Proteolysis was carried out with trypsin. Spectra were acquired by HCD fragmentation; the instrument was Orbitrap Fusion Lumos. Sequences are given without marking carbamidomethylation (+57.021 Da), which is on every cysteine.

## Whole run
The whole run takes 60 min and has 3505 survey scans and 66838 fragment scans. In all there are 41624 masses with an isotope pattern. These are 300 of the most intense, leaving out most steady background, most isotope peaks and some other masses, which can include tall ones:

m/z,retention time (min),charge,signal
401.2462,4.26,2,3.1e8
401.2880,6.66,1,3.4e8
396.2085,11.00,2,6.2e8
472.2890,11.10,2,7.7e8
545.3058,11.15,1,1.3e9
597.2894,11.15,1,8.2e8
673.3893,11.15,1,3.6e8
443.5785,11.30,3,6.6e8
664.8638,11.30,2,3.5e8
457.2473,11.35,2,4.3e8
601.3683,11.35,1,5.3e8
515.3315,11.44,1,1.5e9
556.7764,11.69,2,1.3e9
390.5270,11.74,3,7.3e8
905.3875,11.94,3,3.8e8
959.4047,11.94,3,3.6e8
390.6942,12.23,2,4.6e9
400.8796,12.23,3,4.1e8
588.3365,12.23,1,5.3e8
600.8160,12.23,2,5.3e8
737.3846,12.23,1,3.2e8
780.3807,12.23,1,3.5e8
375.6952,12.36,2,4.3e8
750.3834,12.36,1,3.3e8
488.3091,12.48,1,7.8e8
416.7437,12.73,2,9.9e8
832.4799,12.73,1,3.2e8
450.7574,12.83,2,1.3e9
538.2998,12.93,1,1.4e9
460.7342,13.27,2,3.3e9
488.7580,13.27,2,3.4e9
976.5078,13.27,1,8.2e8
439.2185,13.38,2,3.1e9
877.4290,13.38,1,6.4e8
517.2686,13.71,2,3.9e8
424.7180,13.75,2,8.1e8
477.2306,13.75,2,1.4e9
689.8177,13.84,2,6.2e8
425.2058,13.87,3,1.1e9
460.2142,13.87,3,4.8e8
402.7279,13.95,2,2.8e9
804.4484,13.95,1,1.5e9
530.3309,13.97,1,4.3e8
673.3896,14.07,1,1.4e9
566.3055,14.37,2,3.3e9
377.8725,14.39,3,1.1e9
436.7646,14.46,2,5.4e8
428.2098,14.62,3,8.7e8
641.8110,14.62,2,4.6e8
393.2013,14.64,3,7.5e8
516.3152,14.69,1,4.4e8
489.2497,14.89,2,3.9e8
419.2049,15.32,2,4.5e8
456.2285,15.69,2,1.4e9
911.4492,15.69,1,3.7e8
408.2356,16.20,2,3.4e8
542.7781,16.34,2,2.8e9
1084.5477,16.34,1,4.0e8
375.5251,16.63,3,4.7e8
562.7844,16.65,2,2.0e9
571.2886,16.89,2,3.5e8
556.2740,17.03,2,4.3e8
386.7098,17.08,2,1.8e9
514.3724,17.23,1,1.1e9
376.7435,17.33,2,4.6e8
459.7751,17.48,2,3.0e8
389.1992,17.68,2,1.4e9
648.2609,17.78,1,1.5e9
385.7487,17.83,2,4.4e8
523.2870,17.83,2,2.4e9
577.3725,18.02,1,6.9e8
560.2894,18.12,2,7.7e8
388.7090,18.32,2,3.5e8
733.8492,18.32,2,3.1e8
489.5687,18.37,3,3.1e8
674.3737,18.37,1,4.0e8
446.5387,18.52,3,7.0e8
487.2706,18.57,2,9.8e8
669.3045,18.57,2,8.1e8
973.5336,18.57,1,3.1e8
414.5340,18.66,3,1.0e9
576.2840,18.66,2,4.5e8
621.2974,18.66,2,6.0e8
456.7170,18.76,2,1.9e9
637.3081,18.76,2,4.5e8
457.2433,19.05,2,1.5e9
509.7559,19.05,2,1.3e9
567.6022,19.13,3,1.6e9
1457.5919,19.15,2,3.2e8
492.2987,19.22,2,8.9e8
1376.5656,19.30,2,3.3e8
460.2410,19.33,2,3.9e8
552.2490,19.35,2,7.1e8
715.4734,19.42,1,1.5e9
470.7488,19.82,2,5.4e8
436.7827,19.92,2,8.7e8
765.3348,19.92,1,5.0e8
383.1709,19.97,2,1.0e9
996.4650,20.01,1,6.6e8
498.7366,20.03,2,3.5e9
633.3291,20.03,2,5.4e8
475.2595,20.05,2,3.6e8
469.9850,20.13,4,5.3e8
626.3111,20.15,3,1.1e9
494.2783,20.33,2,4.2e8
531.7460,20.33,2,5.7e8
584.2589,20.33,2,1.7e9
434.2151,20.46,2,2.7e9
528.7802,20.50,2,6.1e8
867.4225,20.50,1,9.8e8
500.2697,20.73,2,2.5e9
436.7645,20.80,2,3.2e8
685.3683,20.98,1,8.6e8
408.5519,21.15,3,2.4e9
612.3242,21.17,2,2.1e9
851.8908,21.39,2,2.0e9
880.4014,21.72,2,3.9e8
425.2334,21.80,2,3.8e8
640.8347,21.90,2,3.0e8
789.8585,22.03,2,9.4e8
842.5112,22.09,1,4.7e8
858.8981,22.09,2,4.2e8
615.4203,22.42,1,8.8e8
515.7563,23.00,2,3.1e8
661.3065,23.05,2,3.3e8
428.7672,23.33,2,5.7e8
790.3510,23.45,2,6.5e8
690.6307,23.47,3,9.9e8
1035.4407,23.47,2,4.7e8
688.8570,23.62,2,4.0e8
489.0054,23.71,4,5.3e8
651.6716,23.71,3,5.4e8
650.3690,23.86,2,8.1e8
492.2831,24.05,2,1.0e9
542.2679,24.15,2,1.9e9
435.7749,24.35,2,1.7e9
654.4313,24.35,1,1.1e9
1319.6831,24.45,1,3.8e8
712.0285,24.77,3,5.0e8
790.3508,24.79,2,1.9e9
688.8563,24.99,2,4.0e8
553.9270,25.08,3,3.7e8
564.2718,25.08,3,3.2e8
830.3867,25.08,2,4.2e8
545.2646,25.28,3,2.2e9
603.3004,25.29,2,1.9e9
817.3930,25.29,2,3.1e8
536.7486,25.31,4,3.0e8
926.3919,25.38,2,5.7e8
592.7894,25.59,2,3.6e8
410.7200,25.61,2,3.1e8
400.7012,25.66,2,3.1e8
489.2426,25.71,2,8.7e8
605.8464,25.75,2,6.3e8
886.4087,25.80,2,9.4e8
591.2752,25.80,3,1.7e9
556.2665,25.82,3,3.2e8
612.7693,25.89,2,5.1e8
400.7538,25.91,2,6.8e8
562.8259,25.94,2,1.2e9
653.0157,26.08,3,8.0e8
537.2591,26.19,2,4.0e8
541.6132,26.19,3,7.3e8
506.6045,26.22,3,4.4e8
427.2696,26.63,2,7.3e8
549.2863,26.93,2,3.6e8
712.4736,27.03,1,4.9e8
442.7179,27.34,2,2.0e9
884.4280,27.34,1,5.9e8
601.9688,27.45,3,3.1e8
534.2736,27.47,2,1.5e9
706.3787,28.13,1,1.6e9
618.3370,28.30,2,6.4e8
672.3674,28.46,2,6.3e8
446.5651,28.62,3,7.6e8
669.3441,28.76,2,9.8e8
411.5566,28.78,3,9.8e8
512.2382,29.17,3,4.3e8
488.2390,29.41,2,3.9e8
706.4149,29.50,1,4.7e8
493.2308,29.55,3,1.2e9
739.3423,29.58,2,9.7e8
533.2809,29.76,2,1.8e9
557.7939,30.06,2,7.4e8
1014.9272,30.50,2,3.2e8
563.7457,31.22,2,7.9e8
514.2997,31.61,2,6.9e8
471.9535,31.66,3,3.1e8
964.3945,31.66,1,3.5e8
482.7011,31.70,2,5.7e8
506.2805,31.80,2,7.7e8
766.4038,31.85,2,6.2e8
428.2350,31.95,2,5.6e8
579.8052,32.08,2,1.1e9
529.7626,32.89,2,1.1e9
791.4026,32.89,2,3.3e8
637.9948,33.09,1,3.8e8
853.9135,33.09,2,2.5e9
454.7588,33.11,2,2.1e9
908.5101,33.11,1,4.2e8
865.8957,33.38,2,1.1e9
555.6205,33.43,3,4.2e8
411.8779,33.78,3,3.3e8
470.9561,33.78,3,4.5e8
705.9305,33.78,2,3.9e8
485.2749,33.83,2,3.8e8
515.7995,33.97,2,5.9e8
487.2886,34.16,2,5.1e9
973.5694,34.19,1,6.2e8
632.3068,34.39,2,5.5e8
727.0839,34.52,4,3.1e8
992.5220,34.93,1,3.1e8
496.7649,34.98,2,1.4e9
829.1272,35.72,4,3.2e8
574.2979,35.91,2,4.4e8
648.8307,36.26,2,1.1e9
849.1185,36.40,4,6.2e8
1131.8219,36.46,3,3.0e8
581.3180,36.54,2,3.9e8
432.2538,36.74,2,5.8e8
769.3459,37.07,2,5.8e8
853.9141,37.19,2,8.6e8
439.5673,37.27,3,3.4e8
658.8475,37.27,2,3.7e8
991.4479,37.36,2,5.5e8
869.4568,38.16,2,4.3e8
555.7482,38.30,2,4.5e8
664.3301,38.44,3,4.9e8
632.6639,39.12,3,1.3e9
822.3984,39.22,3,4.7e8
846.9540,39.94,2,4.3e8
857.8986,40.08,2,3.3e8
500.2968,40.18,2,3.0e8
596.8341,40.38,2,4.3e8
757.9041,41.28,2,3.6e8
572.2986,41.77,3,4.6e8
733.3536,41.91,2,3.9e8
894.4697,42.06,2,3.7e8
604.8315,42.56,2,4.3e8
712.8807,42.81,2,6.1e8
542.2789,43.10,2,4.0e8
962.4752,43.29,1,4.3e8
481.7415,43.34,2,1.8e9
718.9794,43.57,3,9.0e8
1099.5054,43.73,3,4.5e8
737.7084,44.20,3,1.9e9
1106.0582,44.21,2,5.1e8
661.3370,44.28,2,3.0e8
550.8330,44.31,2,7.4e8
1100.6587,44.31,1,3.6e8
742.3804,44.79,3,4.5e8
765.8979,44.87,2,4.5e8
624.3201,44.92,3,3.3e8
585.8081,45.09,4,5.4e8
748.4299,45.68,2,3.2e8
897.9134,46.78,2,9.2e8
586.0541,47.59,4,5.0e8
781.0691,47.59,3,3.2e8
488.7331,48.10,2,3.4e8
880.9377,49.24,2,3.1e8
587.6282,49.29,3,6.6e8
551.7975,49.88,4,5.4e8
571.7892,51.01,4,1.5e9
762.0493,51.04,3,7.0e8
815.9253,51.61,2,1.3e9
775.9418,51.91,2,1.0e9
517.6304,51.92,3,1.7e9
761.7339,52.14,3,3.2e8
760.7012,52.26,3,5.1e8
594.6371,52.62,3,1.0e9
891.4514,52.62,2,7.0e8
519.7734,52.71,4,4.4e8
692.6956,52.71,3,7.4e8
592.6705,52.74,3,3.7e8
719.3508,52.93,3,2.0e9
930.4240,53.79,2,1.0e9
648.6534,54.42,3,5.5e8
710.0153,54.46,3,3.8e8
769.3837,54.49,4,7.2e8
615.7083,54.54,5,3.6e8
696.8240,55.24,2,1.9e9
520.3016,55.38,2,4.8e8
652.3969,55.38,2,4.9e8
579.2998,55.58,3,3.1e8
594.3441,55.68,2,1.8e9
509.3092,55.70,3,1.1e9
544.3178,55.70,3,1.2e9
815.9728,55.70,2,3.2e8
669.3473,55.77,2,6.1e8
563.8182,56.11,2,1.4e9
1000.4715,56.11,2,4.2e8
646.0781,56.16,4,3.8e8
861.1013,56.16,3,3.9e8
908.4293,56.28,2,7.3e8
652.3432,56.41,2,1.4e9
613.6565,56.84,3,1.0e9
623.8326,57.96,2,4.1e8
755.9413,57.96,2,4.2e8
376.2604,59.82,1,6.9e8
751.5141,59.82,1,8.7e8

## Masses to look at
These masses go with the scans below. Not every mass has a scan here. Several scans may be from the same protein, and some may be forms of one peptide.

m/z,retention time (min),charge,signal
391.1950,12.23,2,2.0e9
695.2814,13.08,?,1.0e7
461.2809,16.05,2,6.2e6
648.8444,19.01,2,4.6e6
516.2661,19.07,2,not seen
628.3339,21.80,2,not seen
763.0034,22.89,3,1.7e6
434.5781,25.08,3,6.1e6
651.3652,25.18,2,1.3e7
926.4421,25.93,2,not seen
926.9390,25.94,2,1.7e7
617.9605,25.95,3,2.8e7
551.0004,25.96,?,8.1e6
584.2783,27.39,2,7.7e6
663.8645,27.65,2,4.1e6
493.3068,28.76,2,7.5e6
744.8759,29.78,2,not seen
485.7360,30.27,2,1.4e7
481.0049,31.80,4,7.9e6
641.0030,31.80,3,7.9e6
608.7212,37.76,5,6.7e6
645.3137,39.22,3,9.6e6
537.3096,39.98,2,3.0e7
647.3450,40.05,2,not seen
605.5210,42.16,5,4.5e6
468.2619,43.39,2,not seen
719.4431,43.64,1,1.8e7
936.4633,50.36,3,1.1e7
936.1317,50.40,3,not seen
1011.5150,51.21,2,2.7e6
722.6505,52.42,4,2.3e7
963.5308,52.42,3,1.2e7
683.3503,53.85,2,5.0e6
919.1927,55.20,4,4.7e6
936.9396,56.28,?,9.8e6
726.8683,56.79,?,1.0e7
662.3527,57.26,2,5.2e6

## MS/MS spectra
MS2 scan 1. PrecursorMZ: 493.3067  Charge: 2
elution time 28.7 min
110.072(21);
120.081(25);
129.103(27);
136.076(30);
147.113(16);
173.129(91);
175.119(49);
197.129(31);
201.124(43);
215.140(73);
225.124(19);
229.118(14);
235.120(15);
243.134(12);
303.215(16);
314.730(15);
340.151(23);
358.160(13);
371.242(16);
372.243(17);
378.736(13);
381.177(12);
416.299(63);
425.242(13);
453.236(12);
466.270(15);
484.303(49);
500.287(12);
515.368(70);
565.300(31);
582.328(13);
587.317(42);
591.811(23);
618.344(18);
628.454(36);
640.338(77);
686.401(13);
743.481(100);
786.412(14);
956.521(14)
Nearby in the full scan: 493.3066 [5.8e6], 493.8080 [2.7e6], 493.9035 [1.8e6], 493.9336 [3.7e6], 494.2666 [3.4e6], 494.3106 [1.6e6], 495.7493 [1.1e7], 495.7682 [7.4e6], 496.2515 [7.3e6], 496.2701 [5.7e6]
Match: ELDLVLKR
Estimated probability: 0.99
Other contenders: none found
Assignments: y1 = 175.119 | internal LD-CO = 201.124 | a2 = 215.140 | b2-H2O = 225.124 | internal LD = 229.118 | b2 = 243.134 | y2 = 303.215 | y5++ = 314.730 | b3-H2O = 340.151 | b3 = 358.160 | y6++ = 372.243 | y3 = 416.299 | b4-H2O = 453.236 | parent-H2O++ = 484.303 | y4 = 515.368 | y5 = 628.454 | y6 = 743.481

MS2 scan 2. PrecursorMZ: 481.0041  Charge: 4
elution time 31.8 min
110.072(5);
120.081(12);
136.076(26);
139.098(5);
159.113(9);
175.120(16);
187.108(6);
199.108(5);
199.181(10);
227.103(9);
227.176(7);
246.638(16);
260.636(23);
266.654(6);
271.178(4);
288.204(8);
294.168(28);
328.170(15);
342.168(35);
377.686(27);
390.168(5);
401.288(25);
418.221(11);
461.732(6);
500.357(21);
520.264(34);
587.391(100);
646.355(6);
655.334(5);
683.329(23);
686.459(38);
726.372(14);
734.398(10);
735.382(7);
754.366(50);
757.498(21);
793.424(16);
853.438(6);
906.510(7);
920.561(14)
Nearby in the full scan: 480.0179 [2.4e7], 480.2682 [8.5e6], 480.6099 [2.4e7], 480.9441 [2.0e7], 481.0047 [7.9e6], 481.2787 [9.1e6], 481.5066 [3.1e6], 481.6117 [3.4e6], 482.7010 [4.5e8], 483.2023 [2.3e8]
Match: FRNPQEGSVIFDDKIR
Estimated probability: 0.90
Other contenders: none found
Assignments: imm F = 120.081 | y1 = 175.120 | y2-NH3 = 271.178 | y2 = 288.204 | b6-H2O++ = 377.686 | b3 = 418.221 | y5 = 646.355 | b6-H2O = 754.366 | y6 = 793.424 | y7 = 906.510
Likely co-fragmented peptide: RHPEYAVSVLLR/3 at m/z 480.61, with b2 = 294.168 | y3 = 401.288 | y4 = 500.357 | b4 = 520.264 | y5 = 587.391 | b5 = 683.329 | y6 = 686.459 | y7 = 757.498 | b7 = 853.438 | y8 = 920.561

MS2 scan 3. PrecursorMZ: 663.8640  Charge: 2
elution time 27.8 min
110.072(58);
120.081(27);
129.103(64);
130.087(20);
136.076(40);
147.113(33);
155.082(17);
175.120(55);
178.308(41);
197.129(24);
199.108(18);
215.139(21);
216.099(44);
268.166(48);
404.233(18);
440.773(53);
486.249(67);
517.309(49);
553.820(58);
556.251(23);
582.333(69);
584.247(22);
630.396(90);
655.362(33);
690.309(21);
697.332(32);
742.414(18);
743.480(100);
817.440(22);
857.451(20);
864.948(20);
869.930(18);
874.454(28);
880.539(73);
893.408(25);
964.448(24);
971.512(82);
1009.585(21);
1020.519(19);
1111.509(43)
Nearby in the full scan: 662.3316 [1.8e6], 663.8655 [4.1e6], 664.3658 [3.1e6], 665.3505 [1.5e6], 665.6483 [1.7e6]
Match: YGPEHLIIQTR
Estimated probability: 0.99
Other contenders: none found
Assignments: imm H = 110.072 | imm Y = 136.076 | internal GP = 155.082 | y1 = 175.120 | y7++ = 440.773 | y4 = 517.309 | y9++ = 553.820 | a5 = 556.251 | y10++ = 582.333 | b5 = 584.247 | y5 = 630.396 | b6 = 697.332 | y6 = 743.480 | y7 = 880.539 | y8 = 1009.585

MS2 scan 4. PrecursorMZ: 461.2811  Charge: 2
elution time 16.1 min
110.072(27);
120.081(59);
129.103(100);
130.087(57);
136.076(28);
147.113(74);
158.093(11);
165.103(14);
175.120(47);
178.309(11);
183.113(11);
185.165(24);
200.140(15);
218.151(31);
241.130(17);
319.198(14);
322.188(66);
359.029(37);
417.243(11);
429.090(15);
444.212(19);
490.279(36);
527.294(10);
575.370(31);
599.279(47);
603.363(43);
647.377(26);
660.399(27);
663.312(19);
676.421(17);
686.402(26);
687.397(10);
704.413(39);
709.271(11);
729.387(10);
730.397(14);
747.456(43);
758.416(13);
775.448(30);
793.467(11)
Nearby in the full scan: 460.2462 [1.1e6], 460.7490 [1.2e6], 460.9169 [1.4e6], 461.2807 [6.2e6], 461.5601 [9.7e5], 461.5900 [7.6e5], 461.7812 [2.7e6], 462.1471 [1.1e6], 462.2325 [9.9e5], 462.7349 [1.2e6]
Match: RIYGITAK
Estimated probability: 0.99
Other contenders: none found
Assignments: y1-H2O = 129.103 | y1-NH3 = 130.087 | imm Y = 136.076 | y1 = 147.113 | y2-H2O = 200.140 | y2 = 218.151 | y3 = 319.198 | b4 = 490.279 | a5 = 575.370 | b5 = 603.363 | a6 = 676.421 | b6-H2O = 686.402 | b6 = 704.413 | a7 = 747.456 | b7-NH3 = 758.416 | b7 = 775.448

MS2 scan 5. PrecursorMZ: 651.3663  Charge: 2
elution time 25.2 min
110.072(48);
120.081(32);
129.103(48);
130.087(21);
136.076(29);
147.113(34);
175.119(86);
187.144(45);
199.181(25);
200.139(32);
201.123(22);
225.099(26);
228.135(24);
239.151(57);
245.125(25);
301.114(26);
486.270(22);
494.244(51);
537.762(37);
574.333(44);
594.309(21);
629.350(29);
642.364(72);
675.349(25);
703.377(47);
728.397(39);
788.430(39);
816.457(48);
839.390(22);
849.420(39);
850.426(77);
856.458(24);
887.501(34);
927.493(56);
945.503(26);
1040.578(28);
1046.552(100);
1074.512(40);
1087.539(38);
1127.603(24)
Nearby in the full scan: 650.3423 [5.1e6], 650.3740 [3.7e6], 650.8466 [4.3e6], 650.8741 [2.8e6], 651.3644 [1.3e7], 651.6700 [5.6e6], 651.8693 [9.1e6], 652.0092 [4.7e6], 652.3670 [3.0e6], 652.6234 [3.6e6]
Match: VRTEIEQALSR
Estimated probability: 0.99
Other contenders: none found
Assignments: y1 = 175.119 | internal LS = 201.123 | b2-NH3 = 239.151 | y2-NH3 = 245.125 | b4 = 486.270 | y5 = 574.333 | parent-H2O++ = 642.364 | y6 = 703.377 | b6 = 728.397 | y7 = 816.457 | b7 = 856.458 | b8 = 927.493 | y8 = 945.503 | b9 = 1040.578 | y9 = 1046.552 | b10 = 1127.603

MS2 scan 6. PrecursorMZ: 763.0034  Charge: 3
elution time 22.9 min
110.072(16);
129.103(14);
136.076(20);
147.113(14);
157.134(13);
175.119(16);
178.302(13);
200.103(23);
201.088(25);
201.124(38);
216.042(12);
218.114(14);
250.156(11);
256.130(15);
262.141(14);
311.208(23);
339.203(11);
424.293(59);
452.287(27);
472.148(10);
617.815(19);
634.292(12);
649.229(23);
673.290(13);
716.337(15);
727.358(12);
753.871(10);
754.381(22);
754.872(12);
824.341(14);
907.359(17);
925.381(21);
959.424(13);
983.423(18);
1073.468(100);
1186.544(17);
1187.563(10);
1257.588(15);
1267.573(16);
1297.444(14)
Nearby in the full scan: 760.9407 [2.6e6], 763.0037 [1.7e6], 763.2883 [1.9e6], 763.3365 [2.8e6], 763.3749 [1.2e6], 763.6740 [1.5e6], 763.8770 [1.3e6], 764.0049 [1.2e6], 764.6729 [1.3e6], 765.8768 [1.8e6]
Match: TREGNDFYHEMNDSN(deam)VLDK isolated at M+2
Estimated probability: 0.25
Other contenders: TREGNDFYHEMN(deam)DSNVLDK isolated at M+2 (0.20); TREGNDFYHEMNDSNVLDK isolated at M+3 (0.15); none of these (0.40)
Assignments for the leading candidate: imm H = 110.072 | y1-H2O = 129.103 | imm Y = 136.076 | y1 = 147.113 | y2 = 262.141 | b6 = 673.290 | b8 = 983.423

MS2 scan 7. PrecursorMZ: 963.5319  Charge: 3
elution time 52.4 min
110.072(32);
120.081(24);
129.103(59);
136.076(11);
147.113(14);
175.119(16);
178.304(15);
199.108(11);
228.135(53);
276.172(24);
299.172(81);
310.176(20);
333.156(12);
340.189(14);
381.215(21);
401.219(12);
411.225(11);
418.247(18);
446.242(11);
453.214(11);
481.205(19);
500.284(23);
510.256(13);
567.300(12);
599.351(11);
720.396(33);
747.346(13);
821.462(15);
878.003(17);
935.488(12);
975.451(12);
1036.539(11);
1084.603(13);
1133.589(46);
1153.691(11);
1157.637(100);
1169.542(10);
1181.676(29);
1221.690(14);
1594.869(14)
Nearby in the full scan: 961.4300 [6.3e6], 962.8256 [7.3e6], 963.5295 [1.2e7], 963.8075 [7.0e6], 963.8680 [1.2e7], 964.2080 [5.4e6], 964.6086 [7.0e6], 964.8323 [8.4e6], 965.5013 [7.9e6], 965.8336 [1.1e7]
Match: INAFKPTAERPFVLGLPTGGTPLEAYK isolated at M+1
Estimated probability: 0.99
Other contenders: none found
Assignments: imm F = 120.081 | y1-H2O = 129.103 | imm Y = 136.076 | y1 = 147.113 | internal PT = 199.108 | b2 = 228.135 | internal FK = 276.172 | b3 = 299.172 | y2 = 310.176 | internal NAF = 333.156 | internal PLE = 340.189 | y3 = 381.215 | y7++ = 411.225 | a4 = 418.247 | b4 = 446.242 | y4 = 510.256 | y11++ = 567.300 | y6 = 720.396 | b15++ = 821.462 | b16++ = 878.003 | y9 = 935.488 | y10 = 1036.539 | b21++ = 1084.603 | y11 = 1133.589 | y22++ = 1157.637 | y23++ = 1221.690

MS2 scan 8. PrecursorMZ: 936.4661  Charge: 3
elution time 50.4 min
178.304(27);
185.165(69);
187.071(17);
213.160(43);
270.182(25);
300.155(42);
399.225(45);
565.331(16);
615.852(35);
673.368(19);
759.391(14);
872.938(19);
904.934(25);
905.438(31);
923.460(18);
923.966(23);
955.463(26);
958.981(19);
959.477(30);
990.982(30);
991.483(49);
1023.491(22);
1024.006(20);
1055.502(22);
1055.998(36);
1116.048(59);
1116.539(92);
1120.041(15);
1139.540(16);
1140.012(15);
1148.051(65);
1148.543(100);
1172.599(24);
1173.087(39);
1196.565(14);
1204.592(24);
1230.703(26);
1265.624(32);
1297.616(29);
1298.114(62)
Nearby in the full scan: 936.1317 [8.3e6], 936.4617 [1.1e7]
Match: VLGEIGQEATGSM(ox)GDDTPFAVLSSRPR isolated at M+1
Estimated probability: 0.90
Other contenders: none found
Assignments: a2 = 185.165 | b2 = 213.160 | b3 = 270.182 | internal LGE = 300.155 | b4 = 399.225 | y10++ = 565.331 | y11++ = 615.852 | y12++ = 673.368 | y14++ = 759.391 | y17-CH4SO++ = 872.938 | y17++ = 904.934 | y17++ 13C = 905.438 | y18-CH4SO++ = 923.460 | y18-CH4SO++ 13C = 923.966 | y18++ = 955.463 | y19-CH4SO++ = 958.981 | y19-CH4SO++ 13C = 959.477 | y19++ = 990.982 | y19++ 13C = 991.483 | y20++ = 1055.502 | y20++ 13C = 1055.998 | y22-CH4SO++ = 1116.048 | y22-NH3++ = 1139.540 | y22++ = 1148.051 | y22++ 13C = 1148.543 | y23++ = 1204.592 | y11 = 1230.703 | y25-CH4SO++ = 1265.624 | y25++ = 1297.616 | y25++ 13C = 1298.114

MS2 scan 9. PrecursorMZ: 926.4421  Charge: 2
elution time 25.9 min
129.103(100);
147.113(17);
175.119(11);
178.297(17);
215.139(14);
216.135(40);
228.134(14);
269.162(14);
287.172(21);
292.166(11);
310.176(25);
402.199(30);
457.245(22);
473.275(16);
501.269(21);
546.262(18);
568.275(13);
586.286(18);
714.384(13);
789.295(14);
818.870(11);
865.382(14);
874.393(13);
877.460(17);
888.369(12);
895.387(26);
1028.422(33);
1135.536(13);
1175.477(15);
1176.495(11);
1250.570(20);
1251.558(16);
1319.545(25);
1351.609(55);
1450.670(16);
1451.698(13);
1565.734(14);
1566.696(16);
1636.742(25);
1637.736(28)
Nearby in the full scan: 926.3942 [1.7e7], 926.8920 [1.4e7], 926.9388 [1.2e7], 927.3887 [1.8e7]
Match: SKADVTDEEYKEFYK
Estimated probability: 0.99
Other contenders: none found
Assignments: y1-H2O = 129.103 | y1 = 147.113 | b2 = 216.135 | b3-H2O = 269.162 | b3 = 287.172 | y2-H2O = 292.166 | y2 = 310.176 | b4 = 402.199 | y3 = 457.245 | a5 = 473.275 | b5 = 501.269 | y8++ = 568.275 | y4 = 586.286 | y5 = 714.384 | y13++ = 818.870 | y8 = 1135.536 | y9 = 1250.570 | y10 = 1351.609 | y11 = 1450.670 | y13 = 1636.742 | y13 13C = 1637.736

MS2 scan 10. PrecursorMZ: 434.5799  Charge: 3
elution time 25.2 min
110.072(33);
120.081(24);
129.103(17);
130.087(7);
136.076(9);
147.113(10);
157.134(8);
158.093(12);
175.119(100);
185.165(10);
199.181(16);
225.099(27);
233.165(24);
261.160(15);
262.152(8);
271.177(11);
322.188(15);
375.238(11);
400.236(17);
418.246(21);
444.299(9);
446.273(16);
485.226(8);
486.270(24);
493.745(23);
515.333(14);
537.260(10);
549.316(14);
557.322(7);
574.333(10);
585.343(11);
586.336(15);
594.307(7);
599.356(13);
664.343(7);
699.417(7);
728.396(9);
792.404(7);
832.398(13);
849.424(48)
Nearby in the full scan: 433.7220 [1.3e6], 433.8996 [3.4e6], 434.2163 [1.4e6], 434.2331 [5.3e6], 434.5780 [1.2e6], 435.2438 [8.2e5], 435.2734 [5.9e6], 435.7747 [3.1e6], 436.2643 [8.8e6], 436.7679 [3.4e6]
The same neutral mass as scan 5, at another charge and at about the same time. The peaks in common include scan 5's b4, b6, y1 and y5.
Match: VRTEIEQALSR
Estimated probability: 0.99
Other contenders: none found
Assignments: b2-NH3++ = 120.081 | y1-NH3 = 158.093 | y1 = 175.119 | y2 = 262.152 | y3 = 375.238 | y4 = 446.273 | b4 = 486.270 | y5 = 574.333 | b5 = 599.356 | b6 = 728.396

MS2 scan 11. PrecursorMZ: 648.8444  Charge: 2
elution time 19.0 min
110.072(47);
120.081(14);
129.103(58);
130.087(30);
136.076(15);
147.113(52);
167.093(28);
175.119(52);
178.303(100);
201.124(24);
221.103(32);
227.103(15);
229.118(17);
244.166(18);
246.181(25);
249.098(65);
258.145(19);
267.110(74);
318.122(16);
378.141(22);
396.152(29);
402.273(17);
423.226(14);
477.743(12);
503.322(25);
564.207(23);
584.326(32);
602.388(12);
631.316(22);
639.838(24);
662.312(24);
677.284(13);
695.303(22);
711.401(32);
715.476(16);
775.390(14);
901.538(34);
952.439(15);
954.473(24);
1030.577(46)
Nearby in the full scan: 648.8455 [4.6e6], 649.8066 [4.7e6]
Match: Q(deam)HEGEIVTGVVK
Estimated probability: 0.99
Other contenders: none found
Assignments: imm H = 110.072 | y1-H2O = 129.103 | y1-NH3 = 130.087 | y1 = 147.113 | internal VT = 201.124 | y2 = 246.181 | b2-H2O = 249.098 | internal VTG = 258.145 | b2 = 267.110 | b3-H2O = 378.141 | b3 = 396.152 | y4 = 402.273 | y5 = 503.322 | b5-H2O = 564.207 | y11++ = 584.326 | y6 = 602.388 | parent-H2O++ = 639.838 | b6-H2O = 677.284 | b6 = 695.303 | y7 = 715.476 | y9 = 901.538 | b9 = 952.439 | y10 = 1030.577

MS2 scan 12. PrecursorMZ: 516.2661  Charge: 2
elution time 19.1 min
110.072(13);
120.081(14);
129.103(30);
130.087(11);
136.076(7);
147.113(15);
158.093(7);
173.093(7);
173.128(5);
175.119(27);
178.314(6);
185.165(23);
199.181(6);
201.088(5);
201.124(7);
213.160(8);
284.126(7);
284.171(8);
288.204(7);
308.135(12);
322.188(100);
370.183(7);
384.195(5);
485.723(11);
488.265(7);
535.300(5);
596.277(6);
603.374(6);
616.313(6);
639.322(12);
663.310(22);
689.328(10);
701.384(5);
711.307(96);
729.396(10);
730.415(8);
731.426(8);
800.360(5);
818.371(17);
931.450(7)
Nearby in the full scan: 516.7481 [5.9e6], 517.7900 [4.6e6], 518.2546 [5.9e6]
Match: VLEFEEHK isolated at M+1
Estimated probability: 0.99
Other contenders: none found
Assignments: imm H = 110.072 | imm F = 120.081 | y1-H2O = 129.103 | y1-NH3 = 130.087 | y1 = 147.113 | a2 = 185.165 | b2 = 213.160 | y2 = 284.171 | y5 = 689.328 | y6-H2O = 800.360 | y6 = 818.371 | y7 = 931.450

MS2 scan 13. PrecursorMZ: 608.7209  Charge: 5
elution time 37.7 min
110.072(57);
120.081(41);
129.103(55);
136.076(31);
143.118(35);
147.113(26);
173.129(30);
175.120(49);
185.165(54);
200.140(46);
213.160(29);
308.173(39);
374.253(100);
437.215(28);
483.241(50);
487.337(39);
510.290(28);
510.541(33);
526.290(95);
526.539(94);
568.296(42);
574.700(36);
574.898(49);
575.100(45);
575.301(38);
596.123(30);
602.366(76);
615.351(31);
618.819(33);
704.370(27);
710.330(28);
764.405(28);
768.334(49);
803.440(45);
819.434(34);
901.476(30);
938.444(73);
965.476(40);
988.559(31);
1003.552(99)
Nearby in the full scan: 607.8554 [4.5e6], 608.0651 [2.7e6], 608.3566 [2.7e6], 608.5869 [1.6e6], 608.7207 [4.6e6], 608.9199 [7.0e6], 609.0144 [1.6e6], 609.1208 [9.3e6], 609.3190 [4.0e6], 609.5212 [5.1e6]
Match: VAHECILDIRPLKEETGISEM(ox)DIAKR
Estimated probability: 0.90
Other contenders: none found
Assignments: imm H = 110.072 | a2 = 143.118 | y1 = 175.120 | b3 = 308.173 | y3 = 374.253 | b4 = 437.215 | y8++ = 483.241 | y4 = 487.337 | y10++ = 568.296 | y24^5 = 574.700 | y24^5 13C = 574.898 | y24^5 13C2 = 575.100 | y24^5 13C3 = 575.301 | y5 = 602.366 | y11++ = 618.819 | b6 = 710.330 | b20+++ = 764.405 | y8-CH4SO = 901.476 | b8 = 938.444 | y8 = 965.476

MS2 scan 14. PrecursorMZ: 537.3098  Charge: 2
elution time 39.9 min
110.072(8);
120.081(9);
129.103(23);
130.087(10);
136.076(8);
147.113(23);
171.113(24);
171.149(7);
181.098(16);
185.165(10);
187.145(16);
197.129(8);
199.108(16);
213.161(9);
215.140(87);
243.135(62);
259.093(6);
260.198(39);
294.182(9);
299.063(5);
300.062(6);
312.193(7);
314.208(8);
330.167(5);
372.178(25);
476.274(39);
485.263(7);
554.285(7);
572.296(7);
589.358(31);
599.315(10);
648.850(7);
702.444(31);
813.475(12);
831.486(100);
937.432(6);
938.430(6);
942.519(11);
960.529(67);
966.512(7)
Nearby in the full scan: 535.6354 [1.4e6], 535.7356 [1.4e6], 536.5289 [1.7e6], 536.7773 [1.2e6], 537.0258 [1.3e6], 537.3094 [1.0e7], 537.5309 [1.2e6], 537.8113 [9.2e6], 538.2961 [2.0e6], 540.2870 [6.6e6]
Match: IEELISELK
Estimated probability: 0.99
Other contenders: none found
Assignments: y1-H2O = 129.103 | y1-NH3 = 130.087 | y1 = 147.113 | a2 = 215.140 | b2 = 243.135 | internal EE = 259.093 | y2 = 260.198 | internal LIS = 314.208 | internal ISE = 330.167 | b3 = 372.178 | y4 = 476.274 | b4 = 485.263 | y5 = 589.358 | y6 = 702.444 | y7-H2O = 813.475 | y7 = 831.486 | y8-H2O = 942.519 | y8 = 960.529

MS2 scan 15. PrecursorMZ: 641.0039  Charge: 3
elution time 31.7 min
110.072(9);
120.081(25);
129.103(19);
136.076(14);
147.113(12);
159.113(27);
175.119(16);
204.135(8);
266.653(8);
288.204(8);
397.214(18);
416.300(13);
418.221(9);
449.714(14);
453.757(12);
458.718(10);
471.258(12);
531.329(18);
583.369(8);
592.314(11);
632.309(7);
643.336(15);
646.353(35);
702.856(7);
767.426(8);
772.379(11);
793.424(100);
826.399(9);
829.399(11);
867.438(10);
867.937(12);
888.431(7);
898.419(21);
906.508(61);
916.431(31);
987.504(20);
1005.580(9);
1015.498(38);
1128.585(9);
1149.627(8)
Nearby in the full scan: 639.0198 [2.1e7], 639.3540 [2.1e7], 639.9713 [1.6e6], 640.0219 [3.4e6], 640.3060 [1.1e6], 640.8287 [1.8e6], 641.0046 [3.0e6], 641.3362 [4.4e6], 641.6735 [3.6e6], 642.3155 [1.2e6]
Same neutral mass as scan 2, at another charge and at about the same time. The peaks in common include that scan's b3, y1, y2, y5, y6 and y7.
Match: FRNPQEGSVIFDDKIR
Estimated probability: 0.99
Other contenders: none found
Assignments: imm F = 120.081 | y1 = 175.119 | y2 = 288.204 | y6++ = 397.214 | y3 = 416.300 | b3 = 418.221 | b8-H2O++ = 449.714 | y7++ = 453.757 | b8++ = 458.718 | y4 = 531.329 | b5 = 643.336 | y5 = 646.353 | b6 = 772.379 | y6 = 793.424 | b7 = 829.399 | a8 = 888.431 | b8-H2O = 898.419 | y7 = 906.508 | b8 = 916.431 | a9 = 987.504 | y8 = 1005.580 | b9 = 1015.498 | b10 = 1128.585 | y10 = 1149.627

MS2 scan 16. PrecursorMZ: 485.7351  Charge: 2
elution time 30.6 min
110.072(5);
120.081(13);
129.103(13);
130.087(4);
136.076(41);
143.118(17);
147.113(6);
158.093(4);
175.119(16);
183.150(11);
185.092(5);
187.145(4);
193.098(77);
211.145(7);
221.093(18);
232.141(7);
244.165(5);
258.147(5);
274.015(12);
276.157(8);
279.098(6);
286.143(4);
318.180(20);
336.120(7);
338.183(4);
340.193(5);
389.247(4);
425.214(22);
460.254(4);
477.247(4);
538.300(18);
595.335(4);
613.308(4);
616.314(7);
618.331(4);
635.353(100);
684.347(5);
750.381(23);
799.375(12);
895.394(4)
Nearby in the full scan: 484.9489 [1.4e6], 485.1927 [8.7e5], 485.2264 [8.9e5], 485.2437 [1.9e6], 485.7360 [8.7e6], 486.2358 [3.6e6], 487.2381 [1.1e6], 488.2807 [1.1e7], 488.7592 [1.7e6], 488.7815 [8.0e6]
Match: GYDPLSYR
Estimated probability: 0.99
Other contenders: none found
Assignments: imm Y = 136.076 | y1-NH3 = 158.093 | y1 = 175.119 | internal PL-CO = 183.150 | a2 = 193.098 | internal PL = 211.145 | b2 = 221.093 | internal YD = 279.098 | y5++ = 318.180 | b3 = 336.120 | y2 = 338.183 | y3 = 425.214 | y4 = 538.300 | y5-NH3 = 618.331 | y5 = 635.353 | y6 = 750.381

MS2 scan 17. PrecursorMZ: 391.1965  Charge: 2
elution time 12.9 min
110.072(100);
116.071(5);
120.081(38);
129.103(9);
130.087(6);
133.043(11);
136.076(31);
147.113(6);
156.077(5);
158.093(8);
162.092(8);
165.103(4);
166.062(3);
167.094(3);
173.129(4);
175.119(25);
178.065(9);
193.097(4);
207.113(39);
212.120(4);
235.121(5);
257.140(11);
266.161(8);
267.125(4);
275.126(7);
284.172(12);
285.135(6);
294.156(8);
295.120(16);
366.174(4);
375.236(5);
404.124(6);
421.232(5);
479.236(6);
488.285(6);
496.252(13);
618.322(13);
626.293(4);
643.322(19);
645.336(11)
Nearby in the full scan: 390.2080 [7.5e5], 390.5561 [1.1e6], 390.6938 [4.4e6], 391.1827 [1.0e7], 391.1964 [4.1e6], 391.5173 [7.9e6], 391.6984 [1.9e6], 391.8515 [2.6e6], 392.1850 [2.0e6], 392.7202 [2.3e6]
Match: YGADTVR
Estimated probability: 0.90
Other contenders: none found
Assignments: imm Y = 136.076 | y1-NH3 = 158.093 | y1 = 175.119 | a2 = 193.097 | y3 = 375.236 | y6 = 618.322

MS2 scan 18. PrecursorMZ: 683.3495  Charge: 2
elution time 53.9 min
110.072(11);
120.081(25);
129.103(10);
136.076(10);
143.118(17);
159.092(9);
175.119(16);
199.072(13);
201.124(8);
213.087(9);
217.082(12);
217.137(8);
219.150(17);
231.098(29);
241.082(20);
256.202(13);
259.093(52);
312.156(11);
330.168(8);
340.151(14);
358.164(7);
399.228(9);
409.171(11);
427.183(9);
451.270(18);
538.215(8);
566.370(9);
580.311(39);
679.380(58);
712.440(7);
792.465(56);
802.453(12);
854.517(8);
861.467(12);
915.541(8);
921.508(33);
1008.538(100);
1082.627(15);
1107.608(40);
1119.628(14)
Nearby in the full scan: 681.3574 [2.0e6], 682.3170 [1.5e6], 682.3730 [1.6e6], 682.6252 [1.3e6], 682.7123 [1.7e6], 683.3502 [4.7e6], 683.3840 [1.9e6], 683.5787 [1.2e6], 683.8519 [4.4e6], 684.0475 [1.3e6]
Match: EEVSELVEYLR
Estimated probability: 0.99
Other contenders: none found
Assignments: imm Y = 136.076 | y1 = 175.119 | internal SE-H2O = 199.072 | internal SE = 217.082 | a2 = 231.098 | b2-H2O = 241.082 | b2 = 259.093 | a3 = 330.168 | b3-H2O = 340.151 | b3 = 358.164 | b4-H2O = 427.183 | y3 = 451.270 | y4 = 580.311 | y5 = 679.380 | y6 = 792.465 | y7 = 921.508 | y8 = 1008.538 | y9 = 1107.608

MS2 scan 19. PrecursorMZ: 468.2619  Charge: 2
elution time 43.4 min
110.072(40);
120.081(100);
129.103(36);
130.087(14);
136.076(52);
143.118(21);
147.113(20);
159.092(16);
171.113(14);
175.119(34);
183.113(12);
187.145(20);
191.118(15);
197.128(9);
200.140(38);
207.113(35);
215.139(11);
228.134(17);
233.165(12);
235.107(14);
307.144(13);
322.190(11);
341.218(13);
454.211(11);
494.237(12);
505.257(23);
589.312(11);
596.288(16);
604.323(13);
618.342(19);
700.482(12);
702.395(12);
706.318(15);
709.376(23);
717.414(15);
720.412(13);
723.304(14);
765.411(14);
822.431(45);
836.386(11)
Match: IGFLCGIR
Estimated probability: 0.99
Other contenders: none found
Assignments: imm F = 120.081 | a2 = 143.118 | b2 = 171.113 | y1 = 175.119 | y4 = 505.257 | y5 = 618.342 | y6 = 765.411 | y7 = 822.431

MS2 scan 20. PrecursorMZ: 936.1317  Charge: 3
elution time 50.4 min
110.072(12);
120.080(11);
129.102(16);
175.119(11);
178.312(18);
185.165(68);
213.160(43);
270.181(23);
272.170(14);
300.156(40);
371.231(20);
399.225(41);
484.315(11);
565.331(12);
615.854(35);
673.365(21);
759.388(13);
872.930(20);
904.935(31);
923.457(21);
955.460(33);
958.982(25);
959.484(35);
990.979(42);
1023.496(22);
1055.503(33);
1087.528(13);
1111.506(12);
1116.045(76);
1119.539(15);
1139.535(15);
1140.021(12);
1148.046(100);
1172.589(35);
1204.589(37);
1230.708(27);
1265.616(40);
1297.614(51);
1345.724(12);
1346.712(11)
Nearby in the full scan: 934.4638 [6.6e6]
Match: VLGEIGQEATGSM(ox)GDDTPFAVLSSRPR
Estimated probability: 0.99
Other contenders: none found
Assignments: imm F = 120.080 | y1 = 175.119 | a2 = 185.165 | b2 = 213.160 | b3 = 270.181 | y2 = 272.170 | internal LGE = 300.156 | a4 = 371.231 | b4 = 399.225 | y10++ = 565.331 | y11++ = 615.854 | y12++ = 673.365 | y14++ = 759.388 | y17++ = 904.935 | y18-CH4SO++ = 923.457 | y18++ = 955.460 | y19-CH4SO++ = 958.982 | y19-CH4SO++ 13C = 959.484 | y19++ = 990.979 | y20-CH4SO++ = 1023.496 | y20++ = 1055.503 | y21-CH4SO++ = 1087.528 | y22-CH4SO++ = 1116.045 | y21++ = 1119.539 | y22-NH3++ = 1139.535 | y22++ = 1148.046 | y23-CH4SO++ = 1172.589 | y23++ = 1204.589 | y11 = 1230.708 | y25-CH4SO++ = 1265.616 | y25++ = 1297.614 | y12 = 1345.724

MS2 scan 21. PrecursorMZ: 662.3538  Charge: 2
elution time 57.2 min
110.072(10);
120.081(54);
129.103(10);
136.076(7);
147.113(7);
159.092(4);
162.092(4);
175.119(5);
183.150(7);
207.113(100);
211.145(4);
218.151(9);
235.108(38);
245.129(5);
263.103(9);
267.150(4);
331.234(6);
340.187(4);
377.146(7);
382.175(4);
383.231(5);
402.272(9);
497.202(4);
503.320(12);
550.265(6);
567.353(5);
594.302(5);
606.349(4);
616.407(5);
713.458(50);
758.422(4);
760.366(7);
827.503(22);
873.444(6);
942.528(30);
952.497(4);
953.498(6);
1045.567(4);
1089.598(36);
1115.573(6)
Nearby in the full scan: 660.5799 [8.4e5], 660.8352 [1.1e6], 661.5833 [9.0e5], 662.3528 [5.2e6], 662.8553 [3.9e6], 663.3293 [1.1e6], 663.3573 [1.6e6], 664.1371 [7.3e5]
Match: SFFDNPLTALAK
Estimated probability: 0.99
Other contenders: none found
Assignments: imm F = 120.081 | y1-H2O = 129.103 | y1 = 147.113 | internal PL-CO = 183.150 | a2 = 207.113 | internal PL = 211.145 | y2 = 218.151 | b2 = 235.108 | internal FD = 263.103 | y3 = 331.234 | internal FDN = 377.146 | b3 = 382.175 | internal PLTA = 383.231 | y4 = 402.272 | b4 = 497.202 | y5 = 503.320 | internal PLTALA = 567.353 | y6 = 616.407 | y7 = 713.458 | y8 = 827.503 | y9 = 942.528 | y10 = 1089.598

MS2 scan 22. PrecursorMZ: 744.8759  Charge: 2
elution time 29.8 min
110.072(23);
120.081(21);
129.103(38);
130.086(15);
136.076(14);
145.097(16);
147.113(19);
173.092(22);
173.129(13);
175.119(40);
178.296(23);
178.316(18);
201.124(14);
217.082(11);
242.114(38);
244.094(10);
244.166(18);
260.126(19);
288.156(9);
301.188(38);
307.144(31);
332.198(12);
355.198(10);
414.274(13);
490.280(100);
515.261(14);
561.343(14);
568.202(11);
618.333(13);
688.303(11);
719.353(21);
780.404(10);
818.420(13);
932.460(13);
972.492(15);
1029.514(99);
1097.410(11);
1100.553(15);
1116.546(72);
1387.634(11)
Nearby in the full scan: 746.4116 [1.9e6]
Match: TASISPNVNDPAFR
Estimated probability: 0.99
Other contenders: none found
Assignments: imm F = 120.081 | a2 = 145.097 | b2 = 173.092 | internal SI-CO = 173.129 | y1 = 175.119 | internal SI = 201.124 | b3-H2O = 242.114 | b3 = 260.126 | internal SIS = 288.156 | b4-H2O = 355.198 | y4 = 490.280 | y9++ = 515.261 | y6 = 719.353 | y7 = 818.420 | y8 = 932.460 | y9 = 1029.514 | y10 = 1116.546

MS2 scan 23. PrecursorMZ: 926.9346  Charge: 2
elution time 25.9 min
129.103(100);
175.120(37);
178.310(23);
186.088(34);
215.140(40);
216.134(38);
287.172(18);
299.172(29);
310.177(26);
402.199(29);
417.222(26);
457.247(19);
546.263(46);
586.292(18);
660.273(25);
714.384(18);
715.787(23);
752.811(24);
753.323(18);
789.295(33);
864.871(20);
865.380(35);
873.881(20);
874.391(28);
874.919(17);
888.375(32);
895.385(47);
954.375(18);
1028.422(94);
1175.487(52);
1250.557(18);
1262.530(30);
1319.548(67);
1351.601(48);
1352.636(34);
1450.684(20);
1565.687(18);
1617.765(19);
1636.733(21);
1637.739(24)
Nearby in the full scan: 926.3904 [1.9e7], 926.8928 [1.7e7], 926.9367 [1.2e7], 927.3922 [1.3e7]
Match: SKADVTDEEYKEFYK isolated at M+1
Estimated probability: 0.99
Other contenders: none found
Assignments: y1-H2O = 129.103 | b2 = 216.134 | b3 = 287.172 | y2 = 310.177 | b4 = 402.199 | y3 = 457.247 | y4 = 586.292 | y5 = 714.384 | y14-NH3++ = 874.391 | y9 = 1250.557 | y10 = 1351.601 | y11 = 1450.684 | y12 = 1565.687 | y13 = 1636.733 | y13 13C = 1637.739

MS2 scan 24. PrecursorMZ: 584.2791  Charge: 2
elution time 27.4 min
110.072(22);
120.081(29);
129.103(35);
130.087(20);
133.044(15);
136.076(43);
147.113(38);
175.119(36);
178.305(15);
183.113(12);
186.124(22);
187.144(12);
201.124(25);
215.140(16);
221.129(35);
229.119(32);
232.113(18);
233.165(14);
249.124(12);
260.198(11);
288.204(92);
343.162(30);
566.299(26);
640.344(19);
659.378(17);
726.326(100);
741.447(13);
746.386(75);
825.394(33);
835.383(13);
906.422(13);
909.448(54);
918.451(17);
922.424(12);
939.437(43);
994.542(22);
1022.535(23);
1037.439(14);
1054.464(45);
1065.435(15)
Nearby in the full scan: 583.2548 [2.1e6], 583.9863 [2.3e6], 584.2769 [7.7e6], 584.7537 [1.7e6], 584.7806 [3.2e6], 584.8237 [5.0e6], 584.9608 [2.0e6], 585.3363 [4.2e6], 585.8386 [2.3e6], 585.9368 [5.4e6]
Match: LDNVCYDIR
Estimated probability: 0.99
Other contenders: none found
Assignments: imm C(cam) = 133.044 | imm Y = 136.076 | y1 = 175.119 | a2 = 201.124 | b2 = 229.119 | y2 = 288.204 | b3 = 343.162 | y4 = 566.299 | y5 = 726.326 | y6 = 825.394 | y7 = 939.437 | y8-NH3 = 1037.439 | y8 = 1054.464

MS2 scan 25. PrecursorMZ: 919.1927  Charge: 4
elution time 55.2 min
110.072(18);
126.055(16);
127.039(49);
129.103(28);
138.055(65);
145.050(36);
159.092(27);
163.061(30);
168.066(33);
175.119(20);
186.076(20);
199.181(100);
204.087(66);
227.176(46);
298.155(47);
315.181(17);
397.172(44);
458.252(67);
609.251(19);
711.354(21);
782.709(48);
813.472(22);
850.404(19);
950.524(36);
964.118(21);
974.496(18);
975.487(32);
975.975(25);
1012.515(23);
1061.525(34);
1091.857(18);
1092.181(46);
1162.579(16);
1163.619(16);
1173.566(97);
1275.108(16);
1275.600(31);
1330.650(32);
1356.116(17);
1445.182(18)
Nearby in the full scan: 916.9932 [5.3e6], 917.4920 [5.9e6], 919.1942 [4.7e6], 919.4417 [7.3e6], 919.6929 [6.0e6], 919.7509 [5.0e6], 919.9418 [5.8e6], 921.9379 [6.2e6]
Match: IISSPTWSGLEDEHVSYNACYTNVHELIPWR
Estimated probability: 0.90
Other contenders: none found
Assignments: imm H = 110.072 | imm W = 159.092 | y1 = 175.119 | a2 = 199.181 | b2 = 227.176 | y3 = 458.252 | y6 = 813.472 | y7 = 950.524 | y17++ = 1061.525 | y27+++ = 1091.857 | y9 = 1163.619 | y24++ = 1445.182

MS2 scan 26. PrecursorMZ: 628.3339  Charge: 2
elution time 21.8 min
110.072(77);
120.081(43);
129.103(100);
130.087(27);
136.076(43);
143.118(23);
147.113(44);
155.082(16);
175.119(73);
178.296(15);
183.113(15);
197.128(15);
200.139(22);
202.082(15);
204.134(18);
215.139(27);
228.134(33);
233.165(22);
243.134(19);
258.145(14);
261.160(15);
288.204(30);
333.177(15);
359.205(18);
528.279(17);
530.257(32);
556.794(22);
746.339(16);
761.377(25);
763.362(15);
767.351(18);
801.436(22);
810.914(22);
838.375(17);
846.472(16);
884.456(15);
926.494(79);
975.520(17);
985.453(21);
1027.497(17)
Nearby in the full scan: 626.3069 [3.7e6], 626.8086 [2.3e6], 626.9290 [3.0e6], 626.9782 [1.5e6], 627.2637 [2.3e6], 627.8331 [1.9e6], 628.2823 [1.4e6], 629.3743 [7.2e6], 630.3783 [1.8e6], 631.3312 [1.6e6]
Match: AAHEVLVAMGEK isolated at M+1
Estimated probability: 0.90
Other contenders: none found
Assignments: imm H = 110.072 | y1-H2O = 129.103 | y1-NH3 = 130.087 | y1 = 147.113 | y2-H2O = 258.145 | y3 = 333.177 | y10++ = 556.794 | y8 = 846.472 | y9 = 975.520

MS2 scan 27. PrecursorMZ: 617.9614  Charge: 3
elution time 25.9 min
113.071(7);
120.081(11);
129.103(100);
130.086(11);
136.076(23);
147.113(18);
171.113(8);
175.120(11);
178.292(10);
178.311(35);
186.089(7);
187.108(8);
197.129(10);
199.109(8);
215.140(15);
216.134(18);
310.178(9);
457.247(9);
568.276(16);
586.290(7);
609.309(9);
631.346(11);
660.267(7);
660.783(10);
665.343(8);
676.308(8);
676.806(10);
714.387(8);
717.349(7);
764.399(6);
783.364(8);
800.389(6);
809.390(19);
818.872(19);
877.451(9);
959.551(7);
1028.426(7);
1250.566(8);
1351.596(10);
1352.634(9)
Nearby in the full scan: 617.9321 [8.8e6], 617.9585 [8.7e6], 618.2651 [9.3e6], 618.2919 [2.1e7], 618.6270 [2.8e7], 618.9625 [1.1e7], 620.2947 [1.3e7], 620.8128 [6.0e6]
The same neutral mass as scan 9, in a different charge state and at about the same time. Shared peaks include that scan's y2, y3, y4, y5, y8++, y9, y10 and y13++.
Match: SKADVTDEEYKEFYK
Estimated probability: 0.99
Other contenders: none found
Assignments: imm F = 120.081 | y1-H2O = 129.103 | y1-NH3 = 130.086 | imm Y = 136.076 | y1 = 147.113 | b2-NH3 = 199.109 | b2 = 216.134 | y2 = 310.178 | y3 = 457.247 | y8++ = 568.276 | y4 = 586.290 | y10++ = 676.308 | y10++ 13C = 676.806 | y5 = 714.387 | b7 = 717.349 | y12++ = 783.364 | y13++ = 818.872 | y6 = 877.451 | y9 = 1250.566 | y10 = 1351.596

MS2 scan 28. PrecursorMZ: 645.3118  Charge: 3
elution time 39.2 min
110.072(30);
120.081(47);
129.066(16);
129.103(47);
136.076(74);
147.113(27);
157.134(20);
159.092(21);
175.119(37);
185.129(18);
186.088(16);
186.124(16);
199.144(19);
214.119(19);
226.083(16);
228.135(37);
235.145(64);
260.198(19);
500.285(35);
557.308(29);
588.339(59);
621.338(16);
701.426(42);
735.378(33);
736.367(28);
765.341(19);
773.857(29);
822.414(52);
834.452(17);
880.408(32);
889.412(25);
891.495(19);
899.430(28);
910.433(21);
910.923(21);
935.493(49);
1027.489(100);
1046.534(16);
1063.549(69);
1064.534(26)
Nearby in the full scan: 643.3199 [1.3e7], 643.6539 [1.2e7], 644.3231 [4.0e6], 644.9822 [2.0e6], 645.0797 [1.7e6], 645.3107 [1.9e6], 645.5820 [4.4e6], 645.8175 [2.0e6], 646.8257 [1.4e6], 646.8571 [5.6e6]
Match: ISCVVHLGDGEFTDVER isolated at M+1
Estimated probability: 0.35
Other contenders: none of these (0.65)
Assignments: imm H = 110.072 | imm F = 120.081 | y1 = 175.119 | y16++ = 910.433

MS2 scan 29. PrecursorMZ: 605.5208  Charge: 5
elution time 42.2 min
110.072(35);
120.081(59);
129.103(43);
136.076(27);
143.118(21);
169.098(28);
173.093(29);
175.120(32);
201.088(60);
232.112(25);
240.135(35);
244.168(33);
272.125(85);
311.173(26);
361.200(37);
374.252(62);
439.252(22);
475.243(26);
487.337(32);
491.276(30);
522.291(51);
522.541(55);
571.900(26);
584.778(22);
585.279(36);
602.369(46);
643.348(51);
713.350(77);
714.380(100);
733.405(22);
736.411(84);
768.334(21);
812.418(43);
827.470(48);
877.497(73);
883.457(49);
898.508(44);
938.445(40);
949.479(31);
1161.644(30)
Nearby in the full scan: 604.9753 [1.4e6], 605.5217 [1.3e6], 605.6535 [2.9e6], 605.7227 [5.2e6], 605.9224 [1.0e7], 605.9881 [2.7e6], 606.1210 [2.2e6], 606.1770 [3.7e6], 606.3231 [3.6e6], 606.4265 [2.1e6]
Compared with scan 13, the neutral mass is about 16.00 Da lighter. Shared peaks include that scan's b8, y1, y3, y4 and y5. Moved by the same mass, divided by the ion's charge: scan 13's y8 to 949.479, y8++ to 475.243.
Match: VAHECILDIRPLKEETGISEMDIAKR
Estimated probability: 0.90
Other contenders: none found
Assignments: imm H = 110.072 | a2 = 143.118 | y1 = 175.120 | y4++ = 244.168 | y3 = 374.252 | y8++ = 475.243 | y4 = 487.337 | y5 = 602.369 | y6 = 733.405 | b8 = 938.445 | y8 = 949.479

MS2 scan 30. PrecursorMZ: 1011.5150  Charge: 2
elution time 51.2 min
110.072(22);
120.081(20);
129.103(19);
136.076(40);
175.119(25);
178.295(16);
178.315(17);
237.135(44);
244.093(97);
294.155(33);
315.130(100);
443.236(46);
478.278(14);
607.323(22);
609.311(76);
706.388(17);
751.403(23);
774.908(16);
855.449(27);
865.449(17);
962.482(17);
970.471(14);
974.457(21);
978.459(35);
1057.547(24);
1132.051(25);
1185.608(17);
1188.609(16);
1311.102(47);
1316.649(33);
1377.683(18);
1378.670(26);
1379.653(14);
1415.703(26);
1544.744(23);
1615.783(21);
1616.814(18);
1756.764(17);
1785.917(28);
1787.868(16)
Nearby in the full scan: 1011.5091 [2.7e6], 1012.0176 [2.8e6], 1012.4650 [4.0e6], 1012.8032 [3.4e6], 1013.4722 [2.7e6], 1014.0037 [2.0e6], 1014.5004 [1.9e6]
Match: VHGLAEVMQGEMIALPGNR
Estimated probability: 0.99
Other contenders: none found
Assignments: imm H = 110.072 | y1 = 175.119 | b2 = 237.135 | b3 = 294.155 | internal QGE = 315.130 | y4 = 443.236 | b5 = 478.278 | b6 = 607.323 | b7 = 706.388 | y10 = 1057.547 | y11 = 1185.608 | y12 = 1316.649 | b13-H2O = 1377.683 | y13 = 1415.703 | y14 = 1544.744 | y15 = 1615.783 | y17 = 1785.917

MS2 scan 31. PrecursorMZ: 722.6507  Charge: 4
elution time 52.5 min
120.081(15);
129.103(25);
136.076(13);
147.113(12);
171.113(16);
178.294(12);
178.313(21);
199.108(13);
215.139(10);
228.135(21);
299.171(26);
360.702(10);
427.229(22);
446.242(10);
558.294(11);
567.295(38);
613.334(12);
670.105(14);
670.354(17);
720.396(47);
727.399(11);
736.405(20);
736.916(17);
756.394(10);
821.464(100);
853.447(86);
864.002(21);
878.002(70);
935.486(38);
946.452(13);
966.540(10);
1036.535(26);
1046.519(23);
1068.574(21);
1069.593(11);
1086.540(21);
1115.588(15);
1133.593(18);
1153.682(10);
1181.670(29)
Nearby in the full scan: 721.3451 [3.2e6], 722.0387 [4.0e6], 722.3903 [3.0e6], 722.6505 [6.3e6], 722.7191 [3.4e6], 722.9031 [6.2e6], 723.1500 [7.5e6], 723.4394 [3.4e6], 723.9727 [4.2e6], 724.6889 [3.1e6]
Match: INAFKPTAERPFVLGLPTGGTPLEAYK
Estimated probability: 0.90
Other contenders: none found
Assignments: imm F = 120.081 | y1-H2O = 129.103 | imm Y = 136.076 | y1 = 147.113 | internal LG = 171.113 | internal PT = 199.108 | b2 = 228.135 | b3 = 299.171 | y6++ = 360.702 | b4 = 446.242 | y11-H2O++ = 558.294 | y11++ = 567.295 | b11++ = 613.334 | y6 = 720.396 | b13-H2O++ = 727.399 | b13++ = 736.405 | b15++ = 821.464 | b16++ = 878.002 | y9 = 935.486 | y10 = 1036.535 | y11-H2O = 1115.588 | y11 = 1133.593

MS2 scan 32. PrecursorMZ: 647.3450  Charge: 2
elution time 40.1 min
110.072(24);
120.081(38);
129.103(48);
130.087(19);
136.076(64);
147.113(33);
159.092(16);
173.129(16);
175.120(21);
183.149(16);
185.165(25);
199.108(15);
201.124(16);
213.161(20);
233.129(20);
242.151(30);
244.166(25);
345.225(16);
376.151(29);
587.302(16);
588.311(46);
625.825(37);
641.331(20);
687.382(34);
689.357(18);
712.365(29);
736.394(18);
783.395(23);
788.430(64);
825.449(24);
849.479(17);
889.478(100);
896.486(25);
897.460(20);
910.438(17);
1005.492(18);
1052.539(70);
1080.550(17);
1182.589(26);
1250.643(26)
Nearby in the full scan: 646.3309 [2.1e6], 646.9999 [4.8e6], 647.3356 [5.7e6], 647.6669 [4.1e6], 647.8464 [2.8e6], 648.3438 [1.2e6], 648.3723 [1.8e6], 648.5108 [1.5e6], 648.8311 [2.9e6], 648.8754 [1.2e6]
Match: AGIYTTVQDLGR
Estimated probability: 0.99
Other contenders: none found
Assignments: imm Y = 136.076 | y1 = 175.120 | b3 = 242.151 | y3 = 345.225 | y5 = 588.311 | y6 = 687.382 | y7 = 788.430 | y8 = 889.478 | y9 = 1052.539

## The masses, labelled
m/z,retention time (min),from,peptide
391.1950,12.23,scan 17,YGADTVR
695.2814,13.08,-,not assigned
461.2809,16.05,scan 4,RIYGITAK
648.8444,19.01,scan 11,Q(deam)HEGEIVTGVVK
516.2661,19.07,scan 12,VLEFEEHK isolated at M+1
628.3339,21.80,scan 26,AAHEVLVAMGEK isolated at M+1
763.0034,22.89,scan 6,TREGNDFYHEMNDSN(deam)VLDK isolated at M+2 (only a guess)
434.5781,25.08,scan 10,VRTEIEQALSR
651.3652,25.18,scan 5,VRTEIEQALSR
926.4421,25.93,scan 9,SKADVTDEEYKEFYK
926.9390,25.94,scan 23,SKADVTDEEYKEFYK isolated at M+1
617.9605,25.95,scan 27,SKADVTDEEYKEFYK
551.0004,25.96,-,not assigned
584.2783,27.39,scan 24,LDNVCYDIR
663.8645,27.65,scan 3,YGPEHLIIQTR
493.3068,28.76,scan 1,ELDLVLKR
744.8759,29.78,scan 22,TASISPNVNDPAFR
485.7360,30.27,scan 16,GYDPLSYR
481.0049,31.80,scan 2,FRNPQEGSVIFDDKIR
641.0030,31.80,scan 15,FRNPQEGSVIFDDKIR
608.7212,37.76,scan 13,VAHECILDIRPLKEETGISEM(ox)DIAKR
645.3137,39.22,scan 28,ISCVVHLGDGEFTDVER isolated at M+1 (only a guess)
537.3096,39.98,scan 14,IEELISELK
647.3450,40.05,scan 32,AGIYTTVQDLGR
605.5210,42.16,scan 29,VAHECILDIRPLKEETGISEMDIAKR
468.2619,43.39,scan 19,IGFLCGIR
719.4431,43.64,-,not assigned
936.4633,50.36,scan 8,VLGEIGQEATGSM(ox)GDDTPFAVLSSRPR isolated at M+1
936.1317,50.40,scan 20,VLGEIGQEATGSM(ox)GDDTPFAVLSSRPR
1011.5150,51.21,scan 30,VHGLAEVMQGEMIALPGNR
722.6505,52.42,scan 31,INAFKPTAERPFVLGLPTGGTPLEAYK
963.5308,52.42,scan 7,INAFKPTAERPFVLGLPTGGTPLEAYK isolated at M+1
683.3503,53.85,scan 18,EEVSELVEYLR
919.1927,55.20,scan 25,IISSPTWSGLEDEHVSYNACYTNVHELIPWR
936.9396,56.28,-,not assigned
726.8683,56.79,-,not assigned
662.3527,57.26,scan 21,SFFDNPLTALAK